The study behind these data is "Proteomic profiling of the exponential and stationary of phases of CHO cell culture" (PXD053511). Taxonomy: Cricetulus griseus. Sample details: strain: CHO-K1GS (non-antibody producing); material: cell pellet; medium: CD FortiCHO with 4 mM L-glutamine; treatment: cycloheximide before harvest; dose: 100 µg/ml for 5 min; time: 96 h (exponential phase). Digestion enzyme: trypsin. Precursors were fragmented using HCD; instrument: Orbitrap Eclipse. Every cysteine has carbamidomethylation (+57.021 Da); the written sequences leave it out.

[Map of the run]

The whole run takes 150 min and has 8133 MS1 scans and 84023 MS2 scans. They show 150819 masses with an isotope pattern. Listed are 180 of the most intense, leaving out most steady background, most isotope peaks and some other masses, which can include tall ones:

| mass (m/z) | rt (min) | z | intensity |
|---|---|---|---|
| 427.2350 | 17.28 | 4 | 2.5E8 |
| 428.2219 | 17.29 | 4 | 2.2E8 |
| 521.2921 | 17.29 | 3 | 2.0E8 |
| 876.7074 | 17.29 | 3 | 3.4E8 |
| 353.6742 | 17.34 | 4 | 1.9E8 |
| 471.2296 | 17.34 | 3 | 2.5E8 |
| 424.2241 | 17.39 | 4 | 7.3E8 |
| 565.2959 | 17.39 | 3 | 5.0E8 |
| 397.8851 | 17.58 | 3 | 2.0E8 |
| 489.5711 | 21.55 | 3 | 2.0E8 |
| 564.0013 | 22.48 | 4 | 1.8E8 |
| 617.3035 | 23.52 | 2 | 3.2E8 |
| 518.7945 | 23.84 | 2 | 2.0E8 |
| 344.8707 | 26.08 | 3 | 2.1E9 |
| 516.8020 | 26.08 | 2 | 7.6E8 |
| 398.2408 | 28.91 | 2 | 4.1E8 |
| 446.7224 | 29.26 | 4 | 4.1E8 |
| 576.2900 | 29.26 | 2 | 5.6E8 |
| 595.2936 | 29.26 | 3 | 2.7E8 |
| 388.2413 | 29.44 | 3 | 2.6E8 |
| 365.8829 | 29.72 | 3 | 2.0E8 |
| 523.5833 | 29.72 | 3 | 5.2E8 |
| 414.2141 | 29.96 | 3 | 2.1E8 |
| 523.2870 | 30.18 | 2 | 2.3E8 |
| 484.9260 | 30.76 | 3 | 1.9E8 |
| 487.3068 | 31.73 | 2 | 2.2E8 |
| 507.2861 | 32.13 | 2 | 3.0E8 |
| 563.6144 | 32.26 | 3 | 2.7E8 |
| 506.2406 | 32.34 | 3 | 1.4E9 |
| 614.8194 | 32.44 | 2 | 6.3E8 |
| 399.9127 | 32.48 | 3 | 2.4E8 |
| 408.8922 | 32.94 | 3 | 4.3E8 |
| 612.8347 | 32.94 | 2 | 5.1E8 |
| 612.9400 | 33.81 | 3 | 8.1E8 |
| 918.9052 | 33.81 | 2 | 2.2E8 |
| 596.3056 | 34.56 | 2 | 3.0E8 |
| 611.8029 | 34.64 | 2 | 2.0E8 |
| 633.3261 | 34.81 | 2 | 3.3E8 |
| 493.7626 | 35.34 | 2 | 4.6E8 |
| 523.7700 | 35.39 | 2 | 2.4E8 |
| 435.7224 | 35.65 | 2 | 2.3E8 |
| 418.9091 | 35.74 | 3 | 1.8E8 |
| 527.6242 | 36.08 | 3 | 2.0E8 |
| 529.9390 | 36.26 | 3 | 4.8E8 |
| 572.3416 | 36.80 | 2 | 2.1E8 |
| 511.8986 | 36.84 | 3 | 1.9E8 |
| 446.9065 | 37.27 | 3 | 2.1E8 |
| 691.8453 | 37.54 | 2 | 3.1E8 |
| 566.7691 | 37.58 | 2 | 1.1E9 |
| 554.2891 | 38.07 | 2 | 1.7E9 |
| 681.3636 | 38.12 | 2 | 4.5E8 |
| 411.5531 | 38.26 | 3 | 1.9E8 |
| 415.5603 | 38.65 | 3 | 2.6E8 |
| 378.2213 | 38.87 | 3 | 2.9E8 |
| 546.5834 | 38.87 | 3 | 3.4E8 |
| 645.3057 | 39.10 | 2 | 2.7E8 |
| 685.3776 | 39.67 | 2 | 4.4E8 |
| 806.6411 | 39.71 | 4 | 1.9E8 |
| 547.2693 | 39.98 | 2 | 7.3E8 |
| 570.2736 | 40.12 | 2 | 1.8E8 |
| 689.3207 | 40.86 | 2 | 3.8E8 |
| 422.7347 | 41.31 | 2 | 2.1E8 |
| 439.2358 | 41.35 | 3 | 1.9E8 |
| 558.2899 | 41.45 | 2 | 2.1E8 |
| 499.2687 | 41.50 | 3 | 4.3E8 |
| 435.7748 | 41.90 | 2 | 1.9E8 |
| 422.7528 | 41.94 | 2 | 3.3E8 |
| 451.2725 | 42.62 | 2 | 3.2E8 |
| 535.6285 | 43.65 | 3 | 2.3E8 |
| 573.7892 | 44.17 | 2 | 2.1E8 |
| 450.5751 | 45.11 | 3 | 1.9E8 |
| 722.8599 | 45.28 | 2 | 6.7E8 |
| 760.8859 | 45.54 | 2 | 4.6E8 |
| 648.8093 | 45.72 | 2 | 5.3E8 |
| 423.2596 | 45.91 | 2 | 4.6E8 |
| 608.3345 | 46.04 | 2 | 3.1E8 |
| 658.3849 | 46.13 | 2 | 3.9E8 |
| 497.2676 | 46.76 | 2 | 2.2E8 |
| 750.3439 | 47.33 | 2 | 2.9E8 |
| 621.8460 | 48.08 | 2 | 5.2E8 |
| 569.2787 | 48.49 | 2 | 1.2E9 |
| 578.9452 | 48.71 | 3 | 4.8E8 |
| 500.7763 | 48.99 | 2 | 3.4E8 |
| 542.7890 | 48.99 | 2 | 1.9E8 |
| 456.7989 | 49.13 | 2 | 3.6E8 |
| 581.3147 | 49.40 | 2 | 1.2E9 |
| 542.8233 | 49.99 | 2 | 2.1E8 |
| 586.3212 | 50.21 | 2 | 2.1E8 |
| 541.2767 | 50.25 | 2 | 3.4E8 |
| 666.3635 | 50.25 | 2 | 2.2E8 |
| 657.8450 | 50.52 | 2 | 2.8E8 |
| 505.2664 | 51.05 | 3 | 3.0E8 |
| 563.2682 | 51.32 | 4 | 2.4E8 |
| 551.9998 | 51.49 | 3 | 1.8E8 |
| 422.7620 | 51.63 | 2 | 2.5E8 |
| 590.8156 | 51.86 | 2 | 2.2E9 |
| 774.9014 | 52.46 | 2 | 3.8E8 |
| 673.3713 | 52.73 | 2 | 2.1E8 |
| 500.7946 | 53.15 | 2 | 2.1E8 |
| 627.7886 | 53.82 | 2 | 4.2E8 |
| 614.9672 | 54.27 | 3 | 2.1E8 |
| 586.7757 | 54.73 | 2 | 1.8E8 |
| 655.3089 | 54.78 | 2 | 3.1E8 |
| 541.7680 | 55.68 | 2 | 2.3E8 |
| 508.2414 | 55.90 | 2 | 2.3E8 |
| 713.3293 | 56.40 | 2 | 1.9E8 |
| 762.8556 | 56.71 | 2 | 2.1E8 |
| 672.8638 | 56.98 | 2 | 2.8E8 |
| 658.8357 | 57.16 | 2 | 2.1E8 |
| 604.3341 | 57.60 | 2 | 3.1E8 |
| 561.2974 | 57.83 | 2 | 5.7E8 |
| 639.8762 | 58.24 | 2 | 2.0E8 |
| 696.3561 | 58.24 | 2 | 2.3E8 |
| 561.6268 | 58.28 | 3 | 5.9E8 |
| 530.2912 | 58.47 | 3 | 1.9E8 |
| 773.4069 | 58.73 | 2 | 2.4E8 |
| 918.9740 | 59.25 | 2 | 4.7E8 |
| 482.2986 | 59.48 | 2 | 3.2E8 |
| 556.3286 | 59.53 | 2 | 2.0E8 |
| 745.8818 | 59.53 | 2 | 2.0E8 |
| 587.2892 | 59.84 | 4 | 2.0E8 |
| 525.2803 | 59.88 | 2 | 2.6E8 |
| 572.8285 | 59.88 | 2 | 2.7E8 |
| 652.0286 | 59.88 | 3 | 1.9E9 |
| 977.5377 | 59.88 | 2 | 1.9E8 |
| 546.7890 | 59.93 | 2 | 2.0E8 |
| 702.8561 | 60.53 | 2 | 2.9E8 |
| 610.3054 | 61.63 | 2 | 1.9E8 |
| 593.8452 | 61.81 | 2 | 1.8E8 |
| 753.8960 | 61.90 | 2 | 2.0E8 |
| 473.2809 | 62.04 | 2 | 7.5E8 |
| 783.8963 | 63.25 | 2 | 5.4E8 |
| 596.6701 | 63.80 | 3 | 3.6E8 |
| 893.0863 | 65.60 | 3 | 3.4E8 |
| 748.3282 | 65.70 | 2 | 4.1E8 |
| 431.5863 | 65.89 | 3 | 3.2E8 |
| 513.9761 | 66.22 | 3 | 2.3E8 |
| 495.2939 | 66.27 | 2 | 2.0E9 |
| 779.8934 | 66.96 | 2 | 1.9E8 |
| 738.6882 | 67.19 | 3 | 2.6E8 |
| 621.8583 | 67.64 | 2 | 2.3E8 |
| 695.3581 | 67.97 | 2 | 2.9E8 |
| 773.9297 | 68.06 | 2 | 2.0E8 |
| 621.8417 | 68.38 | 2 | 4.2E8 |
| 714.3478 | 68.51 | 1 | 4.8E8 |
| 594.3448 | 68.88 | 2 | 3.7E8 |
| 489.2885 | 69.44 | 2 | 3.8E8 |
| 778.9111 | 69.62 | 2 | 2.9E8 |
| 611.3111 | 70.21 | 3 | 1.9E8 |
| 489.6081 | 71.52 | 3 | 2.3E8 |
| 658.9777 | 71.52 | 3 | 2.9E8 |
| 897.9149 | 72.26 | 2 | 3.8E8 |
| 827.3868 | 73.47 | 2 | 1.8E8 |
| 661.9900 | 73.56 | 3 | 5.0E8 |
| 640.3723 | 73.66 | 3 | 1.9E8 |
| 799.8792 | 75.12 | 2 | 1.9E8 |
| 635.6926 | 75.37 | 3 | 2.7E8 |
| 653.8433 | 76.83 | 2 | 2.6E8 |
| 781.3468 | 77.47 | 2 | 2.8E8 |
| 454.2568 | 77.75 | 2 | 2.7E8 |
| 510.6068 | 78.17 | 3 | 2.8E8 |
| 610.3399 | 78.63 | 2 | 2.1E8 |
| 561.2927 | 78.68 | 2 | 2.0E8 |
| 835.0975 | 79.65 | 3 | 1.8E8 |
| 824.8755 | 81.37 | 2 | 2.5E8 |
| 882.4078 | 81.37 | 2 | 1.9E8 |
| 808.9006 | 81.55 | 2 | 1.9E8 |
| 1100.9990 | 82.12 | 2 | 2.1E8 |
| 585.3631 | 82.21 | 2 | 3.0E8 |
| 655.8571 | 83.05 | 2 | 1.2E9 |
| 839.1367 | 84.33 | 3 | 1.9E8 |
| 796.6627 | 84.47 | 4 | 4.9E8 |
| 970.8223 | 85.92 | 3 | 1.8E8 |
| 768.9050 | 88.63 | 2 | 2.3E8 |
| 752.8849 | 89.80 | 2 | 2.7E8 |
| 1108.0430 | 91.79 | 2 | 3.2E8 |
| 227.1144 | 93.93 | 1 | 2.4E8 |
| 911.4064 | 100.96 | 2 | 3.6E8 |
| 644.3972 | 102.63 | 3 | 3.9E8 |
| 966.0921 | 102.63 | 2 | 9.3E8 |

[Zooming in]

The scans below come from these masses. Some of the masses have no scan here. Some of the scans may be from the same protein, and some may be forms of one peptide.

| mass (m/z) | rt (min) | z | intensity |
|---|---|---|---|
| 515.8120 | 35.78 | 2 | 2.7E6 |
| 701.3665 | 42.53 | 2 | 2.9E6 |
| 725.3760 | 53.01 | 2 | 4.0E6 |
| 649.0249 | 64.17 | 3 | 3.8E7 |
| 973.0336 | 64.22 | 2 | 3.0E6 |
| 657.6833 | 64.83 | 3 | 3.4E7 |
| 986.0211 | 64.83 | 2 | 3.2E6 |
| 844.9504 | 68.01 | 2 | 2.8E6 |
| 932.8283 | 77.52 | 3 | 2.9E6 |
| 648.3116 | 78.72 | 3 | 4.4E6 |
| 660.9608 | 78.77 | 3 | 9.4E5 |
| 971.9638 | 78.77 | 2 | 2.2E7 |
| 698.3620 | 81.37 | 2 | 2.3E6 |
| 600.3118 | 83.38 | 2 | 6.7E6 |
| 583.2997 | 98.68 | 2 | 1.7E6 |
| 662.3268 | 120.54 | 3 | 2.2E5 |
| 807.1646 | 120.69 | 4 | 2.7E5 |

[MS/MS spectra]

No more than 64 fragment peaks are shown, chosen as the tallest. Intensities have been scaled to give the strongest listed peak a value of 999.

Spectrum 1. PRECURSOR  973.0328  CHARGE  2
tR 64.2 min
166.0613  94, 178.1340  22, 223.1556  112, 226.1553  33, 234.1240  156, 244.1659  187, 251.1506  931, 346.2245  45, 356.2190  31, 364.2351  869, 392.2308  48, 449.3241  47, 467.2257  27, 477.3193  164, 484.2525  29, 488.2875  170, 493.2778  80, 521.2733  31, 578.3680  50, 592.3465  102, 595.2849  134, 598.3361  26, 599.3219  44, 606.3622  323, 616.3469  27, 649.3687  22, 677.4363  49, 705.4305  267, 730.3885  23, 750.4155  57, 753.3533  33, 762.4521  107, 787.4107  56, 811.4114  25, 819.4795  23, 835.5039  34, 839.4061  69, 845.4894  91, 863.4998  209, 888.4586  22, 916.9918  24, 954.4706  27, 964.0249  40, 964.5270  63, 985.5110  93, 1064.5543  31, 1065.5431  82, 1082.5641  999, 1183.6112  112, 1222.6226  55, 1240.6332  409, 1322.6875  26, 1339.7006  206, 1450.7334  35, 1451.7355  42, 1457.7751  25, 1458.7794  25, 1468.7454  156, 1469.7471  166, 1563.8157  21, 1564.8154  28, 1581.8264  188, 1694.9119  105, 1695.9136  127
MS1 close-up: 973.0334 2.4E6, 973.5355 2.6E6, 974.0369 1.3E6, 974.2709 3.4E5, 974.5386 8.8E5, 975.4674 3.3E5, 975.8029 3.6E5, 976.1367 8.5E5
Ion assignments: [(244.1659, "y2"), (488.2875, "y4"), (616.3469, "y5"), (730.3885, "y6"), (787.4107, "y7"), (888.4586, "y8"), (985.5110, "y9"), (1082.5641, "y10"), (1183.6112, "y11"), (1240.6332, "y12"), (1339.7006, "y13"), (1468.7454, "y14"), (1581.8264, "y15"), (1694.9119, "y16"), (251.1506, "b2"), (364.2351, "b3"), (477.3193, "b4"), (606.3622, "b5"), (705.4305, "b6"), (762.4521, "b7"), (863.4998, "b8"), (1457.7751, "b14"), (226.1553, "y2-H2O"), (599.3219, "y5-NH3"), (484.2525, "y9-H2O^2"), (1064.5543, "y10-H2O"), (1065.5431, "y10-NH3"), (1222.6226, "y12-H2O"), (1322.6875, "y13-NH3"), (1450.7334, "y14-H2O"), (1563.8157, "y15-H2O"), (1564.8154, "y15-NH3"), (346.2245, "b3-H2O"), (845.4894, "b8-H2O"), (223.1556, "a2"), (449.3241, "a4"), (578.3680, "a5"), (677.4363, "a6"), (835.5039, "a8"), (964.0249, "parent-H2O^2"), (964.5270, "parent-NH3^2"), (356.2190, "IIE internal"), (467.2257, "PPTGN internal"), (493.2778, "HIIE internal"), (595.2849, "PPTGNQ internal"), (1451.7355, "y14-H2O 13C"), (1458.7794, "b14 13C"), (1469.7471, "y14 13C"), (1695.9136, "y16 13C")]
Top hit: LHIIEVGTPPTGNQPFPK
Match probability: 99%
From: Clathrin heavy chain (Cltc, A0A9J7GCS2)

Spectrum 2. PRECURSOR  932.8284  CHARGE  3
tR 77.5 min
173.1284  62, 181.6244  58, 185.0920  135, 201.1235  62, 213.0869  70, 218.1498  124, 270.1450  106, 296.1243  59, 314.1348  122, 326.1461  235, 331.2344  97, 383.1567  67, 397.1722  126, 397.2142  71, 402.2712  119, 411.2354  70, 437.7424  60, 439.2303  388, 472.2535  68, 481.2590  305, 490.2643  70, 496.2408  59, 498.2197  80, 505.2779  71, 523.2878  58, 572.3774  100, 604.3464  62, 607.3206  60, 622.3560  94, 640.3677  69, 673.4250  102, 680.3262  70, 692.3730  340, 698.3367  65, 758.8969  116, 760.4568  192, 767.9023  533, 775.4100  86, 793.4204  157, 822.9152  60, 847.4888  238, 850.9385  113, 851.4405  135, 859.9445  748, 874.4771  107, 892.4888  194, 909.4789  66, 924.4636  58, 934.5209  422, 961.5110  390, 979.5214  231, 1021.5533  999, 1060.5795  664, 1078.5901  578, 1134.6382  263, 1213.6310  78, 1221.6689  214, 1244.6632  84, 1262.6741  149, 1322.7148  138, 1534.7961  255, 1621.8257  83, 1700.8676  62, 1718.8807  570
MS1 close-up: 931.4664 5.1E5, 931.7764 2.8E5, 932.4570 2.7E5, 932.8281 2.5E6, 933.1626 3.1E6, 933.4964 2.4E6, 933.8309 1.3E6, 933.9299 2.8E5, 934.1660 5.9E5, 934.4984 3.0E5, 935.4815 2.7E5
Ion assignments: [(218.1498, "y2"), (331.2344, "y3"), (402.2712, "y4"), (572.3774, "y6"), (673.4250, "y7"), (760.4568, "y8"), (847.4888, "y9"), (934.5209, "y10"), (1021.5533, "y11"), (1134.6382, "y12"), (1221.6689, "y13"), (1322.7148, "y14"), (1534.7961, "y16"), (767.9023, "y16^2"), (1621.8257, "y17"), (1718.8807, "y18"), (859.9445, "y18^2"), (909.4789, "y19^2"), (326.1461, "b3"), (439.2303, "b4"), (692.3730, "b7"), (793.4204, "b8"), (397.2142, "b8^2"), (892.4888, "b9"), (979.5214, "b10"), (490.2643, "b10^2"), (1078.5901, "b11"), (1262.6741, "b13"), (201.1235, "y2-NH3"), (758.8969, "y16-H2O^2"), (1700.8676, "y18-H2O"), (850.9385, "y18-H2O^2"), (775.4100, "b8-H2O"), (874.4771, "b9-H2O"), (437.7424, "b9-H2O^2"), (961.5110, "b10-H2O"), (481.2590, "b10-H2O^2"), (1060.5795, "b11-H2O"), (1244.6632, "b13-H2O"), (822.9152, "b17-H2O^2"), (411.2354, "a4"), (185.0920, "PS internal"), (213.0869, "PD internal"), (296.1243, "PDT-H2O internal"), (314.1348, "PDT internal"), (397.1722, "PSPD internal"), (498.2197, "PSPDT internal"), (851.4405, "y18-H2O^2 13C")]
Top hit: TSHLPGVTVSVPSPDTSLSSSSTGLALAK
Match probability: 99%
From: Mitochondrial antiviral-signaling protein (Mavs, A0A9J7G5L5)

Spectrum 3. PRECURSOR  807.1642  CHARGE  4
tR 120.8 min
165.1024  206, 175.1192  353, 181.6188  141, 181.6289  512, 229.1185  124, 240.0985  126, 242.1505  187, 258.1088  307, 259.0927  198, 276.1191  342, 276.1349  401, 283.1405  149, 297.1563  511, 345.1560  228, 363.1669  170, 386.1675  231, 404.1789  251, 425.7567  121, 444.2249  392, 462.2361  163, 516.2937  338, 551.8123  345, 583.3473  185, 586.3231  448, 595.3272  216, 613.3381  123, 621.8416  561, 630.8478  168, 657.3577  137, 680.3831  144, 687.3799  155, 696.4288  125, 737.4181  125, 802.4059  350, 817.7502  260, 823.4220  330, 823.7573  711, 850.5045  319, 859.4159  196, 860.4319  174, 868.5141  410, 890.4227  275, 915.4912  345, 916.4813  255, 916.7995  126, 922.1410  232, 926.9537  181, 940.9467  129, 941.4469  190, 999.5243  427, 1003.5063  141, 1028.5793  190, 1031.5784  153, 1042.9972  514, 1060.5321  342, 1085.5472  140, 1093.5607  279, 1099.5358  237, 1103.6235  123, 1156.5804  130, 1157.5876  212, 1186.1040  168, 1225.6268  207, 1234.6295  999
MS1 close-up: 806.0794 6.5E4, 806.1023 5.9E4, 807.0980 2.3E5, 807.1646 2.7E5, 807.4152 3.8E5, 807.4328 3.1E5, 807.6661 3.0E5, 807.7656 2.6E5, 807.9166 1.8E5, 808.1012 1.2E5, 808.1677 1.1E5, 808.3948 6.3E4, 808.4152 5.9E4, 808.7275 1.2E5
Ion assignments: nothing assigned
Top hit: no reliable match

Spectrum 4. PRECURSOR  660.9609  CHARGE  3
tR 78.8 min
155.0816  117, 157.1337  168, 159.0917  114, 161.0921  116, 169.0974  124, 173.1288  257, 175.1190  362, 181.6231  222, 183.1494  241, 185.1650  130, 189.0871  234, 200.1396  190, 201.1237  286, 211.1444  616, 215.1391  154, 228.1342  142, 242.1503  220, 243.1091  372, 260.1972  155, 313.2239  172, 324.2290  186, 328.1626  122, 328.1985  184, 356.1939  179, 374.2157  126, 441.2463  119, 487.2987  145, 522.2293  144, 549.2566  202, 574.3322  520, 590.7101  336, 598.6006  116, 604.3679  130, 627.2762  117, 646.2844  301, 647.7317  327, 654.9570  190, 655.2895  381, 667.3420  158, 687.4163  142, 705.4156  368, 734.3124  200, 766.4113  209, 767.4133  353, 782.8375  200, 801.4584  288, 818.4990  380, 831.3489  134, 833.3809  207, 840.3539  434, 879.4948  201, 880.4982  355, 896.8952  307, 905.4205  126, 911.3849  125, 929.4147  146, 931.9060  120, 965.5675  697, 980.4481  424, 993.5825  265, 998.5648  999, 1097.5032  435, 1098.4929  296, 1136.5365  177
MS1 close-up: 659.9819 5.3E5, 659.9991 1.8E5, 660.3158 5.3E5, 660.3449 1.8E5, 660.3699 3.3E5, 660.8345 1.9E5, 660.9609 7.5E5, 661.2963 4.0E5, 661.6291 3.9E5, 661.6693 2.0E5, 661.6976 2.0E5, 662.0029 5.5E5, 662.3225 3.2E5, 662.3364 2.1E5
Ion assignments: [(175.1190, "y1"), (374.2157, "y3"), (487.2987, "y4"), (574.3322, "y5"), (687.4163, "y6"), (801.4584, "y7"), (782.8375, "y13^2"), (840.3539, "y14^2"), (896.8952, "y15^2"), (627.2762, "y16^3"), (189.0871, "b2"), (831.3489, "y14-H2O^2"), (931.9060, "y16-NH3^2"), (161.0921, "a2"), (654.9570, "parent-H2O^3"), (655.2895, "parent-NH3^3")]
Top hit: TSIDAYDNFDNISLAQR, carrying a calcium ion in place of two protons (+37.947 Da) at an undetermined site
Match probability: 90%
From: Clathrin heavy chain (Cltc, A0A9J7GCS2)

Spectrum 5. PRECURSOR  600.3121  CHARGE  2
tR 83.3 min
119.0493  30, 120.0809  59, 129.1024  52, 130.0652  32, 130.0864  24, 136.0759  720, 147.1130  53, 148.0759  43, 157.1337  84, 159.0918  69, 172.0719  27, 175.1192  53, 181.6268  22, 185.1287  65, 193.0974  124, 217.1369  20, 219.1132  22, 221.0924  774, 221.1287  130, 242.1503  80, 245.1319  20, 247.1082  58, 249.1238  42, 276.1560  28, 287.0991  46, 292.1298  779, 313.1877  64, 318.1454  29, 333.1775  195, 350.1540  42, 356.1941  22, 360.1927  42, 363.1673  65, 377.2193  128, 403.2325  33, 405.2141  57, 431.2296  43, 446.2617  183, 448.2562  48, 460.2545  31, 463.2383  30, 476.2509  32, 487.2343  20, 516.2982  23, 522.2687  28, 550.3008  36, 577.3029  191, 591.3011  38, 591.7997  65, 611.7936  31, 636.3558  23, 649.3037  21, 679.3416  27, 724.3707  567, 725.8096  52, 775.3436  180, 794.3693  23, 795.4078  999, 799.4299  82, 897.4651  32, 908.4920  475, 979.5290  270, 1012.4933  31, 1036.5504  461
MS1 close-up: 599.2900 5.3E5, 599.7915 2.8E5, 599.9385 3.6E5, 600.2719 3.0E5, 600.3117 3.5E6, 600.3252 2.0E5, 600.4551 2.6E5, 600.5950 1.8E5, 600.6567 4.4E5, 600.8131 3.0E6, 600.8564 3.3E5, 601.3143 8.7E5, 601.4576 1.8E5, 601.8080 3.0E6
Ion assignments: [(147.1130, "y1"), (276.1560, "y2"), (333.1775, "y3"), (446.2617, "y4"), (577.3029, "y5"), (724.3707, "y6"), (795.4078, "y7"), (908.4920, "y8"), (979.5290, "y9"), (1036.5504, "y10"), (221.0924, "b2"), (292.1298, "b3"), (405.2141, "b4"), (476.2509, "b5"), (129.1024, "y1-H2O"), (130.0864, "y1-NH3"), (193.0974, "a2"), (377.2193, "a4"), (448.2562, "a5"), (591.3011, "parent-H2O^2"), (591.7997, "parent-NH3^2"), (157.1337, "AL-CO internal"), (185.1287, "AL internal"), (217.1369, "ML-CO internal"), (219.1132, "AF internal"), (242.1503, "GAL internal"), (245.1319, "ML internal"), (313.1877, "GALA internal"), (350.1540, "AFM internal"), (403.2325, "ALAF internal"), (463.2383, "LAFM internal"), (120.0809, "immonium F"), (136.0759, "immonium Y")]
Top hit: YGALAFMLGEK
Match probability: 99%
From: NADH dehydrogenase [ubiquinone] 1 alpha subcomplex subunit 10, mitochondrial (I79_005285, G3H4S4)

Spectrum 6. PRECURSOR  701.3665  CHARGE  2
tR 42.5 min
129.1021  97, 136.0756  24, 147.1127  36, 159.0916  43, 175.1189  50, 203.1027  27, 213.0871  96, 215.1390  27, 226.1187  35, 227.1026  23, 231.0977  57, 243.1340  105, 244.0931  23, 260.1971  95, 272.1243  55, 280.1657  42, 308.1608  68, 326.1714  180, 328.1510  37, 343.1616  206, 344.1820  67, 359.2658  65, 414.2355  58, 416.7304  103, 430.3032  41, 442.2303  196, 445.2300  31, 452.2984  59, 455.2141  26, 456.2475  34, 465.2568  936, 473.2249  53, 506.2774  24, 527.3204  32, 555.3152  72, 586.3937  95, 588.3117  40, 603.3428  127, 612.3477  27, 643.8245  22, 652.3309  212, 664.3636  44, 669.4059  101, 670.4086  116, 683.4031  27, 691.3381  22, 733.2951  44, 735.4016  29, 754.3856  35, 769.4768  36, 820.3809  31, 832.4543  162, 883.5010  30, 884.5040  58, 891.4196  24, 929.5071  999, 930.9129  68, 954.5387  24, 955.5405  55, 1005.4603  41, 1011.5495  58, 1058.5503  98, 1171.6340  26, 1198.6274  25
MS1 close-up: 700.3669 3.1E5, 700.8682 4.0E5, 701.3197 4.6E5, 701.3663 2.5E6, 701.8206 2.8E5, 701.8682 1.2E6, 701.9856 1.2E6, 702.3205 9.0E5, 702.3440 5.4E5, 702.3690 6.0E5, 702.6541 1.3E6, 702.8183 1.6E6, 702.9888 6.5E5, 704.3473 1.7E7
Ion assignments: [(175.1189, "y1"), (664.3636, "y6"), (735.4016, "y7"), (832.4543, "y8"), (416.7304, "y8^2"), (929.5071, "y9"), (465.2568, "y9^2"), (1058.5503, "y10"), (1171.6340, "y11"), (231.0977, "b2"), (344.1820, "b3"), (473.2249, "b4"), (456.2475, "y9-H2O^2"), (213.0871, "b2-H2O"), (326.1714, "b3-H2O"), (455.2141, "b4-H2O"), (203.1027, "a2"), (445.2300, "a4"), (215.1390, "TL internal"), (227.1026, "EP internal"), (243.1340, "LE internal")]
Top hit: ETLEPPASTVTTR
Match probability: 99%
From: Mitochondrial antiviral-signaling protein (Mavs, A0A9J7G5L5)

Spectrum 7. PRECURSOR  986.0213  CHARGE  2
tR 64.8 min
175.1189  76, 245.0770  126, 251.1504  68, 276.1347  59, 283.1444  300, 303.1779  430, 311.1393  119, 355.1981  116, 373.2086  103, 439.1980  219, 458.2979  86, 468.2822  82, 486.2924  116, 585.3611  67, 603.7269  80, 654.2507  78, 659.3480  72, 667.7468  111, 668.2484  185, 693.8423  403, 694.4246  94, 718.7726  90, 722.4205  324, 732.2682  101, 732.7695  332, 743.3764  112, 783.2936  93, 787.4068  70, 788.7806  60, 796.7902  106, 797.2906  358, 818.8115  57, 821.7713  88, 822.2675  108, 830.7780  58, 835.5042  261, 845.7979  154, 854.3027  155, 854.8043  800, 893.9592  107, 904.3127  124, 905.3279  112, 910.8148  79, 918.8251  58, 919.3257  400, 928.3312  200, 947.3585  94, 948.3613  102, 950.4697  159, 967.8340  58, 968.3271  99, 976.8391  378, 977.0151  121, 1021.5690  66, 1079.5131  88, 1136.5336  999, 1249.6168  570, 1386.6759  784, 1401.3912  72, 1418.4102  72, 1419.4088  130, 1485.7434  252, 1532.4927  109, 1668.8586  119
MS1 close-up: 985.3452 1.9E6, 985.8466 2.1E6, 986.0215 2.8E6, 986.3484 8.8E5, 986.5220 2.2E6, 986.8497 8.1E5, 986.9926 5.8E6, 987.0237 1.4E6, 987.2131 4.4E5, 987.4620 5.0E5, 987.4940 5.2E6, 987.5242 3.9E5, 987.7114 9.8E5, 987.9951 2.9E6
Ion assignments: [(175.1189, "y1"), (303.1779, "y3"), (659.3480, "y7"), (787.4068, "y8"), (950.4697, "y9"), (1079.5131, "y10"), (1136.5336, "y11"), (1249.6168, "y12"), (1386.6759, "y13"), (693.8423, "y13^2"), (1485.7434, "y14"), (743.3764, "y14^2"), (893.9592, "y17^2"), (373.2086, "b4"), (486.2924, "b5"), (585.3611, "b6"), (722.4205, "b7"), (835.5042, "b8"), (1021.5690, "b10"), (1668.8586, "b16"), (355.1981, "b4-H2O"), (468.2822, "b5-H2O"), (458.2979, "a5"), (694.4246, "a7"), (977.0151, "parent-H2O^2"), (251.1504, "HL internal")]
Top hit: LASTLVHLGEYQAAVDGAR
Match probability: 99%
From: Clathrin heavy chain (Cltc, A0A9J7GCS2)

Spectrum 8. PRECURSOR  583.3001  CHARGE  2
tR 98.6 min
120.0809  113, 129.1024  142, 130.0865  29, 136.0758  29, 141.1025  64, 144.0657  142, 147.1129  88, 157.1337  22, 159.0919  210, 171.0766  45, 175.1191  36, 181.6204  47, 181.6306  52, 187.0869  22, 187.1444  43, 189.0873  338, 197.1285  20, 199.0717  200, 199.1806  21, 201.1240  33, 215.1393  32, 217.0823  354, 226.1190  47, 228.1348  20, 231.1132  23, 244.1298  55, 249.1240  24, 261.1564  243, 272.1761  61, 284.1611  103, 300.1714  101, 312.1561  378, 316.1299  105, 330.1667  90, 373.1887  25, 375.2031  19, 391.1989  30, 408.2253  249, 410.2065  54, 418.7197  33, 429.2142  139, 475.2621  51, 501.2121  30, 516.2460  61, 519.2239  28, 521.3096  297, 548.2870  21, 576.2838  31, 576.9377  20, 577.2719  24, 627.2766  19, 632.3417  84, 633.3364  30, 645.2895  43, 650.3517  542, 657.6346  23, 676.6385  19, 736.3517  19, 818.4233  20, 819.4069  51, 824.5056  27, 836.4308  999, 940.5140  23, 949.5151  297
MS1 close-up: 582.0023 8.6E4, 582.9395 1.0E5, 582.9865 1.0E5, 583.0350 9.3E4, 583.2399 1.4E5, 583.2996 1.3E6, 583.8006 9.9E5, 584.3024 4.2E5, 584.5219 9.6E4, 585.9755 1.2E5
Ion assignments: [(147.1129, "y1"), (261.1564, "y2"), (408.2253, "y3"), (521.3096, "y4"), (650.3517, "y5"), (836.4308, "y6"), (418.7197, "y6^2"), (949.5151, "y7"), (475.2621, "y7^2"), (217.0823, "b2"), (330.1667, "b3"), (516.2460, "b4"), (645.2895, "b5"), (129.1024, "y1-H2O"), (130.0865, "y1-NH3"), (244.1298, "y2-NH3"), (391.1989, "y3-NH3"), (632.3417, "y5-H2O"), (818.4233, "y6-H2O"), (819.4069, "y6-NH3"), (410.2065, "y6-NH3^2"), (199.0717, "b2-H2O"), (312.1561, "b3-H2O"), (627.2766, "b5-H2O"), (189.0873, "a2"), (187.1444, "TL-CO internal"), (197.1285, "TL-H2O internal"), (215.1393, "TL internal"), (272.1761, "LW-CO internal"), (300.1714, "LW internal"), (316.1299, "WE internal"), (375.2031, "LFN internal"), (429.2142, "LWE internal"), (576.2838, "WELF internal"), (120.0809, "immonium F"), (159.0919, "immonium W")]
Top hit: DTLWELFNK
Match probability: 99%
From: Mitochondrial antiviral-signaling protein (Mavs, A0A9J7G5L5)

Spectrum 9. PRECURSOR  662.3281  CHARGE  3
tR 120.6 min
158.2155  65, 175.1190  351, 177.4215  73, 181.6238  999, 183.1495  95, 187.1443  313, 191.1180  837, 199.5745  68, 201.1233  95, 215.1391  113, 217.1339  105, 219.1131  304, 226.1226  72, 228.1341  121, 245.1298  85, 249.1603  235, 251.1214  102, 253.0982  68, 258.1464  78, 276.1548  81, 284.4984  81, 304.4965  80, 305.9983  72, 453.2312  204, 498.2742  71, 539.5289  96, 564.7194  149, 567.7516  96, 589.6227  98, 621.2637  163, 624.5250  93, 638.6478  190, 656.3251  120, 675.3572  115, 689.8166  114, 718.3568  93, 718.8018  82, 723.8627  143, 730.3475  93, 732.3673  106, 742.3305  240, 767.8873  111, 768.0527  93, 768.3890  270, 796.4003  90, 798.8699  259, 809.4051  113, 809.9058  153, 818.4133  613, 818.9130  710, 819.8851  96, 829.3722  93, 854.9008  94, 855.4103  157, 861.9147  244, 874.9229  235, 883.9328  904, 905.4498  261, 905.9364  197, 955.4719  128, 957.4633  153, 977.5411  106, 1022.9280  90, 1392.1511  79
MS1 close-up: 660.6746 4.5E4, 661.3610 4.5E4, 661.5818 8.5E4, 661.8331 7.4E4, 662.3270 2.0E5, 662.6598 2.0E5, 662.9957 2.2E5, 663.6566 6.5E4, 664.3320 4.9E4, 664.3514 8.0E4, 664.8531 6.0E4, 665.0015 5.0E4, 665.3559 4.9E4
Ion assignments: [(276.1548, "y2"), (732.3673, "y12^2"), (767.8873, "y13^2"), (818.4133, "y14^2"), (883.9328, "y15^2"), (589.6227, "y15^3"), (957.4633, "y16^2"), (638.6478, "y16^3"), (219.1131, "b2"), (258.1464, "y2-H2O"), (723.8627, "y12-NH3^2"), (809.4051, "y14-H2O^2"), (809.9058, "y14-NH3^2"), (874.9229, "y15-H2O^2"), (191.1180, "a2"), (656.3251, "parent-H2O^3"), (818.9130, "y14^2 13C")]
Top hit: AFMTADLPNELIELLEK and a calcium ion in place of two protons (+37.947 Da), position not fixed by the fragments
Match probability: 35%
From: Clathrin heavy chain (Cltc, A0A9J7GCS2), if the peptide is right

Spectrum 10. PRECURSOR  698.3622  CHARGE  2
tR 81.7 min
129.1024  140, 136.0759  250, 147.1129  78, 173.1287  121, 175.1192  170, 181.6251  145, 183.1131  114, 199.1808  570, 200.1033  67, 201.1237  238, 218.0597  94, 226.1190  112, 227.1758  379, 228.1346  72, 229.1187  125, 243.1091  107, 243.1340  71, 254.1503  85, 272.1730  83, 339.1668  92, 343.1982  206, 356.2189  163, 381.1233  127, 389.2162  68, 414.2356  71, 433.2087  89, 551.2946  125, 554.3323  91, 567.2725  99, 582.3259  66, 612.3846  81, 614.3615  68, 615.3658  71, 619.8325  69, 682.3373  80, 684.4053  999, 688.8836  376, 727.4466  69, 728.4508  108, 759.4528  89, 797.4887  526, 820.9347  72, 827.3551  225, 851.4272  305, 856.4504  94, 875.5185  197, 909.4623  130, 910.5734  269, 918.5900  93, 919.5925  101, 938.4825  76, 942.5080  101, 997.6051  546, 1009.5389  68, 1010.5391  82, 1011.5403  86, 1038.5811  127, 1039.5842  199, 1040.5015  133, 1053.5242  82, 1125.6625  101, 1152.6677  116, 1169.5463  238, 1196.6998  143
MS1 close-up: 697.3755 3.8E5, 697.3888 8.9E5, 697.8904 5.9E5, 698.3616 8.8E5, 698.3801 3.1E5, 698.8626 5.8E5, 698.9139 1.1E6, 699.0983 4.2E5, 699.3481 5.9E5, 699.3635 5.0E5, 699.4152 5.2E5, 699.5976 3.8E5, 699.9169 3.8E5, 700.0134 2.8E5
Ion assignments: [(343.1982, "y3"), (414.2356, "y4"), (551.2946, "y5"), (682.3373, "y6"), (909.4623, "y8"), (1040.5015, "y9"), (1169.5463, "y10"), (227.1758, "b2"), (356.2189, "b3"), (1053.5242, "b9"), (228.1346, "y2-H2O"), (229.1187, "y2-NH3"), (199.1808, "a2")]
Top hit: LLEMNLMHAPQV
Match probability: 99%
From: Clathrin heavy chain (Cltc, A0A9J7GCS2)

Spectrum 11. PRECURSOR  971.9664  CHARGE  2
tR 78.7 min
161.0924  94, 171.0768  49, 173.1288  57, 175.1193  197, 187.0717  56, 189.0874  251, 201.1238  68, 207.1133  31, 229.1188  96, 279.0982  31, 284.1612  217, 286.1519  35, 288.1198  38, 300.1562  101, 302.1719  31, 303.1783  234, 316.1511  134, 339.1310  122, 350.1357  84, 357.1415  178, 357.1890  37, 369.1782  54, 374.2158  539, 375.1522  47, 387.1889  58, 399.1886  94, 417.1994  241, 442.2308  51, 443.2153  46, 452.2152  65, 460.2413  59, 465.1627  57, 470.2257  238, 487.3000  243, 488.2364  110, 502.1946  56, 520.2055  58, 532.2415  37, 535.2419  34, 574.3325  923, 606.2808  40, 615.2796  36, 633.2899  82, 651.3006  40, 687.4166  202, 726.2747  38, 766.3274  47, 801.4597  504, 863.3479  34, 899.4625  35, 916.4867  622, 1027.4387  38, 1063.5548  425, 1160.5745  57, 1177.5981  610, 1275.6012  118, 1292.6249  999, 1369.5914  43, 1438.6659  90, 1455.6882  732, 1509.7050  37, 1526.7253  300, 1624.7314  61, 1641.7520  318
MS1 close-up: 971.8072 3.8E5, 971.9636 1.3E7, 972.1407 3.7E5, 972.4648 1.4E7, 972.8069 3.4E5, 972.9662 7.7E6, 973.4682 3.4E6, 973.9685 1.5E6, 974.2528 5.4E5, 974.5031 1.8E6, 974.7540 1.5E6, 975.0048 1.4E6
Compared with scan 4, the neutral mass is about 37.94 Da lighter. Recurring here: scan 4's b2, y1, y3, y4, y5, y6 and y7.
Ion assignments: [(175.1193, "y1"), (303.1783, "y2"), (374.2158, "y3"), (487.3000, "y4"), (574.3325, "y5"), (687.4166, "y6"), (801.4597, "y7"), (916.4867, "y8"), (1063.5548, "y9"), (1177.5981, "y10"), (1292.6249, "y11"), (1455.6882, "y12"), (1526.7253, "y13"), (1641.7520, "y14"), (189.0874, "b2"), (302.1719, "b3"), (417.1994, "b4"), (488.2364, "b5"), (651.3006, "b6"), (766.3274, "b7"), (1027.4387, "b9"), (1369.5914, "b12"), (286.1519, "y2-NH3"), (357.1890, "y3-NH3"), (899.4625, "y8-NH3"), (1160.5745, "y10-NH3"), (1275.6012, "y11-NH3"), (1438.6659, "y12-NH3"), (1509.7050, "y13-NH3"), (1624.7314, "y14-NH3"), (171.0768, "b2-H2O"), (284.1612, "b3-H2O"), (399.1886, "b4-H2O"), (470.2257, "b5-H2O"), (633.2899, "b6-H2O"), (863.3479, "b8-NH3"), (161.0924, "a2"), (460.2413, "a5"), (173.1288, "SI-CO internal"), (187.0717, "DA internal"), (201.1238, "SI internal"), (229.1188, "ID internal"), (279.0982, "YD internal"), (300.1562, "IDA internal"), (316.1511, "SID internal"), (350.1357, "DAY internal"), (387.1889, "SIDA internal"), (465.1627, "DAYD internal")]
Top hit: TSIDAYDNFDNISLAQR
Match probability: 99%
From: Clathrin heavy chain (Cltc, A0A9J7GCS2)

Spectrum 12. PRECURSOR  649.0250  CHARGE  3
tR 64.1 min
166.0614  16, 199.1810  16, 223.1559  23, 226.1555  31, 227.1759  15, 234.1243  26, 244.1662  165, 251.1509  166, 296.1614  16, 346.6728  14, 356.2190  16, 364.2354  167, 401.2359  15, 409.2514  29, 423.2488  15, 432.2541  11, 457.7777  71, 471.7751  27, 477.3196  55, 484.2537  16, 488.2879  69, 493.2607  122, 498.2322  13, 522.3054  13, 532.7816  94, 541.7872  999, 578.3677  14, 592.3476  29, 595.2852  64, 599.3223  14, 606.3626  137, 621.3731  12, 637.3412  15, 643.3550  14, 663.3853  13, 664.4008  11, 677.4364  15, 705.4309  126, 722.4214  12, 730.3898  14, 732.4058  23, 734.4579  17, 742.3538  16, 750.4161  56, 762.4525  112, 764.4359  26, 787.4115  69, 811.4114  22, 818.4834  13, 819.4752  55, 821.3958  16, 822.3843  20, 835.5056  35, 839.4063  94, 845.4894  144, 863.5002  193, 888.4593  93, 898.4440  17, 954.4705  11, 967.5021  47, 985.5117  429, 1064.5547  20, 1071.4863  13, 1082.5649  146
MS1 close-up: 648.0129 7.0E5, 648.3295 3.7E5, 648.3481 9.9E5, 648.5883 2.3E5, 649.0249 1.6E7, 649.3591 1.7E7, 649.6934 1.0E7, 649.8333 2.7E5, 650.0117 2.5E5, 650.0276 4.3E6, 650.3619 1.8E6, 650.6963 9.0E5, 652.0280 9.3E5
Same neutral mass as scan 1, at another charge and at about the same time. Recurring here: scan 1's b8, y2, y4, y6, y7, y8, y9 and y10.
Ion assignments: [(244.1662, "y2"), (488.2879, "y4"), (730.3898, "y6"), (787.4115, "y7"), (888.4593, "y8"), (985.5117, "y9"), (493.2607, "y9^2"), (1082.5649, "y10"), (541.7872, "y10^2"), (251.1509, "b2"), (364.2354, "b3"), (477.3196, "b4"), (606.3626, "b5"), (705.4309, "b6"), (762.4525, "b7"), (863.5002, "b8"), (432.2541, "b8^2"), (226.1555, "y2-H2O"), (599.3223, "y5-NH3"), (967.5021, "y9-H2O"), (484.2537, "y9-H2O^2"), (1064.5547, "y10-H2O"), (532.7816, "y10-H2O^2"), (845.4894, "b8-H2O"), (423.2488, "b8-H2O^2"), (471.7751, "b9-H2O^2"), (223.1559, "a2"), (578.3677, "a5"), (677.4364, "a6"), (734.4579, "a7"), (835.5056, "a8"), (643.3550, "parent-NH3^3"), (199.1810, "II-CO internal"), (227.1759, "II internal"), (296.1614, "TPP internal"), (356.2190, "IIE internal"), (498.2322, "PTGNQ internal"), (595.2852, "PPTGNQ internal")]
Top hit: LHIIEVGTPPTGNQPFPK
Match probability: 99%
From: Clathrin heavy chain (Cltc, A0A9J7GCS2)

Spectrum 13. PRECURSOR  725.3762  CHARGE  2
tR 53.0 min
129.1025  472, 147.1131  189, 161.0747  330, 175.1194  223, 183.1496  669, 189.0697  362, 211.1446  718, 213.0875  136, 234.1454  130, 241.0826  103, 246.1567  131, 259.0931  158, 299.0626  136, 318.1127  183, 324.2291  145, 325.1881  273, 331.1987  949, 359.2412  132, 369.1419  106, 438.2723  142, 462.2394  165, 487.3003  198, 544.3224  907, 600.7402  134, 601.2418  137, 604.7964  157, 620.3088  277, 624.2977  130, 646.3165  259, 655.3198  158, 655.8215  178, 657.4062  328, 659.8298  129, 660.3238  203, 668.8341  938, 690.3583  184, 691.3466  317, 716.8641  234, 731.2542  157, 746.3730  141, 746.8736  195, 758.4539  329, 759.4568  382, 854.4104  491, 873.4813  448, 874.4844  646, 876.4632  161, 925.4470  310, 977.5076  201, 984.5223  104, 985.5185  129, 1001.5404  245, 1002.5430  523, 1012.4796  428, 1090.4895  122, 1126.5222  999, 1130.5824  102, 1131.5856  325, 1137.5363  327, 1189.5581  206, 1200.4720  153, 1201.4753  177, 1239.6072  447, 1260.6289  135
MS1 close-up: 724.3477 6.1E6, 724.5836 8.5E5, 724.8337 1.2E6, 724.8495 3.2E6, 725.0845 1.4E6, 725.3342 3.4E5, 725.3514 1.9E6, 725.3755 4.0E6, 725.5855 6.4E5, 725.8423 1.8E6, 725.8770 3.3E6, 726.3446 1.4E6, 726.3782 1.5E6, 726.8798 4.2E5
Ion assignments: [(147.1131, "y1"), (234.1454, "y2"), (331.1987, "y3"), (462.2394, "y4"), (620.3088, "y6"), (691.3466, "y7"), (854.4104, "y8"), (925.4470, "y9"), (1012.4796, "y10"), (1126.5222, "y11"), (1239.6072, "y12"), (668.8341, "y13^2"), (211.1446, "b2"), (324.2291, "b3"), (438.2723, "b4"), (129.1025, "y1-H2O"), (659.8298, "y13-H2O^2"), (660.3238, "y13-NH3^2"), (183.1496, "a2"), (716.8641, "parent-NH3^2"), (325.1881, "PIN internal"), (646.3165, "PINSAY internal")]
Top hit: LPINSAYAGTMPSK
Match probability: 99%
From: Mitochondrial antiviral-signaling protein (Mavs, A0A9J7G5L5)
Probable second peptide in the scan: GMEEQDTLGGALAR (2+, m/z 724.35): y1 175.1194, b2 189.0697, y2 246.1567, b3 318.1127, y3 359.2412, y5 487.3003, y6 544.3224, y7 657.4062, y8 758.4539, y9 873.4813, y10 1001.5404, y11 1130.5824

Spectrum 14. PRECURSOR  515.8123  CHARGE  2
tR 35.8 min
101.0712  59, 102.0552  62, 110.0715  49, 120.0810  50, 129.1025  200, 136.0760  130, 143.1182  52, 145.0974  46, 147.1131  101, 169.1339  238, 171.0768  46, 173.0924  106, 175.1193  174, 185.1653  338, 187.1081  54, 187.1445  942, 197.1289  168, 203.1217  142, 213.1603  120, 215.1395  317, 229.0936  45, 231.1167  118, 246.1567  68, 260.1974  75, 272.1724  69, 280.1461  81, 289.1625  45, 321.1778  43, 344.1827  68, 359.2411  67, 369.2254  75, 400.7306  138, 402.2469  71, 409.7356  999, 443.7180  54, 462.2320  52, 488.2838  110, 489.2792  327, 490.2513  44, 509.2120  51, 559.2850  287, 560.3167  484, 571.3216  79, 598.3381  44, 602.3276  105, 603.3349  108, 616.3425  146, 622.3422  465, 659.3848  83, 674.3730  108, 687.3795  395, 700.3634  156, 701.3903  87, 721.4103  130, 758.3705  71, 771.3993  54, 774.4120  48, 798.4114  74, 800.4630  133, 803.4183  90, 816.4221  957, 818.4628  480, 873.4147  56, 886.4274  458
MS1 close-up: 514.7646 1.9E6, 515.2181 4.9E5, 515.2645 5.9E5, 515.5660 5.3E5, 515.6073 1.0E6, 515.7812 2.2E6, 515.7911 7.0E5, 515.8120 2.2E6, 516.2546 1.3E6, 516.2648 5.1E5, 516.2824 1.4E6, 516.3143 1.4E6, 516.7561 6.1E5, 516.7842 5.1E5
Ion assignments: [(147.1131, "y1"), (321.1778, "y3"), (622.3422, "y6"), (721.4103, "y7"), (818.4628, "y8"), (409.7356, "y8^2"), (213.1603, "b2"), (129.1025, "y1-H2O"), (400.7306, "y8-H2O^2"), (185.1653, "a2")]
Top hit: LVPVTTVSSK
Match probability: 99%
From: Mitochondrial antiviral-signaling protein (Mavs, A0A9J7G5L5)
Probable second peptide in the scan: LRETAEADVASLNR (3+, m/z 515.61): y1 175.1193, y2 289.1625, y3 402.2469, y4 489.2792, y5 560.3167, b5 571.3216, y6 659.3848, b6 700.3634, b7 771.3993, y7 774.4120, b8 886.4274

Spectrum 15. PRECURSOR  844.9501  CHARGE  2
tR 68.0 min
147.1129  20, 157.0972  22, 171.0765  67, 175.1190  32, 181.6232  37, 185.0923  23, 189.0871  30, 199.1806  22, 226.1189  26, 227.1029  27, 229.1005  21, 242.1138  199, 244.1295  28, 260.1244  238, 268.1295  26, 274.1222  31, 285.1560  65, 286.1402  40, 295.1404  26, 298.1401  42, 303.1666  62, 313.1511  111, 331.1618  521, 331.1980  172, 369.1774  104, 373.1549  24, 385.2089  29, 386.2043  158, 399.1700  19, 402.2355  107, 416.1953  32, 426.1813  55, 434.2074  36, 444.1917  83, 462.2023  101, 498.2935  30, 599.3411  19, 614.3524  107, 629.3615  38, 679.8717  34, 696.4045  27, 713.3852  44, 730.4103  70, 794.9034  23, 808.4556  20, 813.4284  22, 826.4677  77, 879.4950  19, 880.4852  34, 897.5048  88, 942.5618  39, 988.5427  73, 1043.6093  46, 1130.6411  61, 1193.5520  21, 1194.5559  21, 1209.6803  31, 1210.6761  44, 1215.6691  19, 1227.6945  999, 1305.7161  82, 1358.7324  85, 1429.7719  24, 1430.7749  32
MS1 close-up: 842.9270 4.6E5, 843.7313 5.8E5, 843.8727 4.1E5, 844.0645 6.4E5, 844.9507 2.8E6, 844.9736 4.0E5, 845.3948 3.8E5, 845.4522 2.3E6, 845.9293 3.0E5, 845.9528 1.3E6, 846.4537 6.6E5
Ion assignments: [(147.1129, "y1"), (331.1980, "y3"), (402.2355, "y4"), (629.3615, "y6"), (730.4103, "y7"), (942.5618, "y9"), (1043.6093, "y10"), (1130.6411, "y11"), (1227.6945, "y12"), (614.3524, "y12^2"), (1358.7324, "y13"), (679.8717, "y13^2"), (1429.7719, "y14"), (189.0871, "b2"), (260.1244, "b3"), (331.1618, "b4"), (462.2023, "b5"), (385.2089, "y4-NH3"), (498.2935, "y5-NH3"), (713.3852, "y7-NH3"), (826.4677, "y8-NH3"), (1209.6803, "y12-H2O"), (1210.6761, "y12-NH3"), (171.0765, "b2-H2O"), (242.1138, "b3-H2O"), (313.1511, "b4-H2O"), (444.1917, "b5-H2O"), (303.1666, "a4"), (434.2074, "a5"), (157.0972, "PS-CO internal"), (185.0923, "PS internal"), (226.1189, "TAA-H2O internal"), (229.1005, "MP internal"), (244.1295, "TAA internal"), (268.1295, "PST-H2O internal"), (274.1222, "AAM internal"), (286.1402, "PST internal"), (599.3411, "PSTVLT internal"), (1430.7749, "y14 13C")]
Top hit: STAAMPSTVLTNIAPSK
Match probability: 99%
From: Mitochondrial antiviral-signaling protein (Mavs, A0A9J7G5L5)

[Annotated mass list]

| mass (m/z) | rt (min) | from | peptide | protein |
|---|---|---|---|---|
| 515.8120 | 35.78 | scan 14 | LVPVTTVSSK | Mavs |
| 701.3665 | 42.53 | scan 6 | ETLEPPASTVTTR | Mavs |
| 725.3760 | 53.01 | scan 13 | LPINSAYAGTMPSK | Mavs |
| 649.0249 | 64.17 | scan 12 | LHIIEVGTPPTGNQPFPK | Cltc |
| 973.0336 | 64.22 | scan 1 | LHIIEVGTPPTGNQPFPK | Cltc |
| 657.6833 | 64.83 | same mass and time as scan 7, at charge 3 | LASTLVHLGEYQAAVDGAR | Cltc |
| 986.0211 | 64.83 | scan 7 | LASTLVHLGEYQAAVDGAR | Cltc |
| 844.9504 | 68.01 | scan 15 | STAAMPSTVLTNIAPSK | Mavs |
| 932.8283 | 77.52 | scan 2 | TSHLPGVTVSVPSPDTSLSSSSTGLALAK | Mavs |
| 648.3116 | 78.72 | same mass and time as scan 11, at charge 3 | TSIDAYDNFDNISLAQR | Cltc |
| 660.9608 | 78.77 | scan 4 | TSIDAYDNFDNISLAQR + a calcium ion in place of two protons (+37.947 Da) (site open) | Cltc |
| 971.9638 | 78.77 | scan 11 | TSIDAYDNFDNISLAQR | Cltc |
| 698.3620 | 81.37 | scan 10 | LLEMNLMHAPQV | Cltc |
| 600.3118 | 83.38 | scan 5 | YGALAFMLGEK | NADH dehydrogenase [ubiquinone] 1 alpha subcomplex subunit 10, mitochondrial (G3H4S4) |
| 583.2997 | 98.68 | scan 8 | DTLWELFNK | Mavs |
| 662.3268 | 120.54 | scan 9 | AFMTADLPNELIELLEK with a calcium ion in place of two protons (+37.947 Da); the site is not settled (only a guess) | Cltc, if the peptide is right |
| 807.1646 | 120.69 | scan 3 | unknown | - |

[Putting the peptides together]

- Scans 1, 4, 7, 10, 11 and 12: 4 peptides of Clathrin heavy chain (Cltc, A0A9J7GCS2). These scans cover residues 228-245, 584-595, 1227-1245 and 1482-1498 of its 1682 residues. Scan 9 may belong here too.
- Scans 2, 6, 8, 13, 14 and 15: 6 peptides of Mitochondrial antiviral-signaling protein (Mavs, A0A9J7G5L5). These scans cover residues 53-61, 228-256, 290-299, 310-340 and 364-376 of its 505 residues.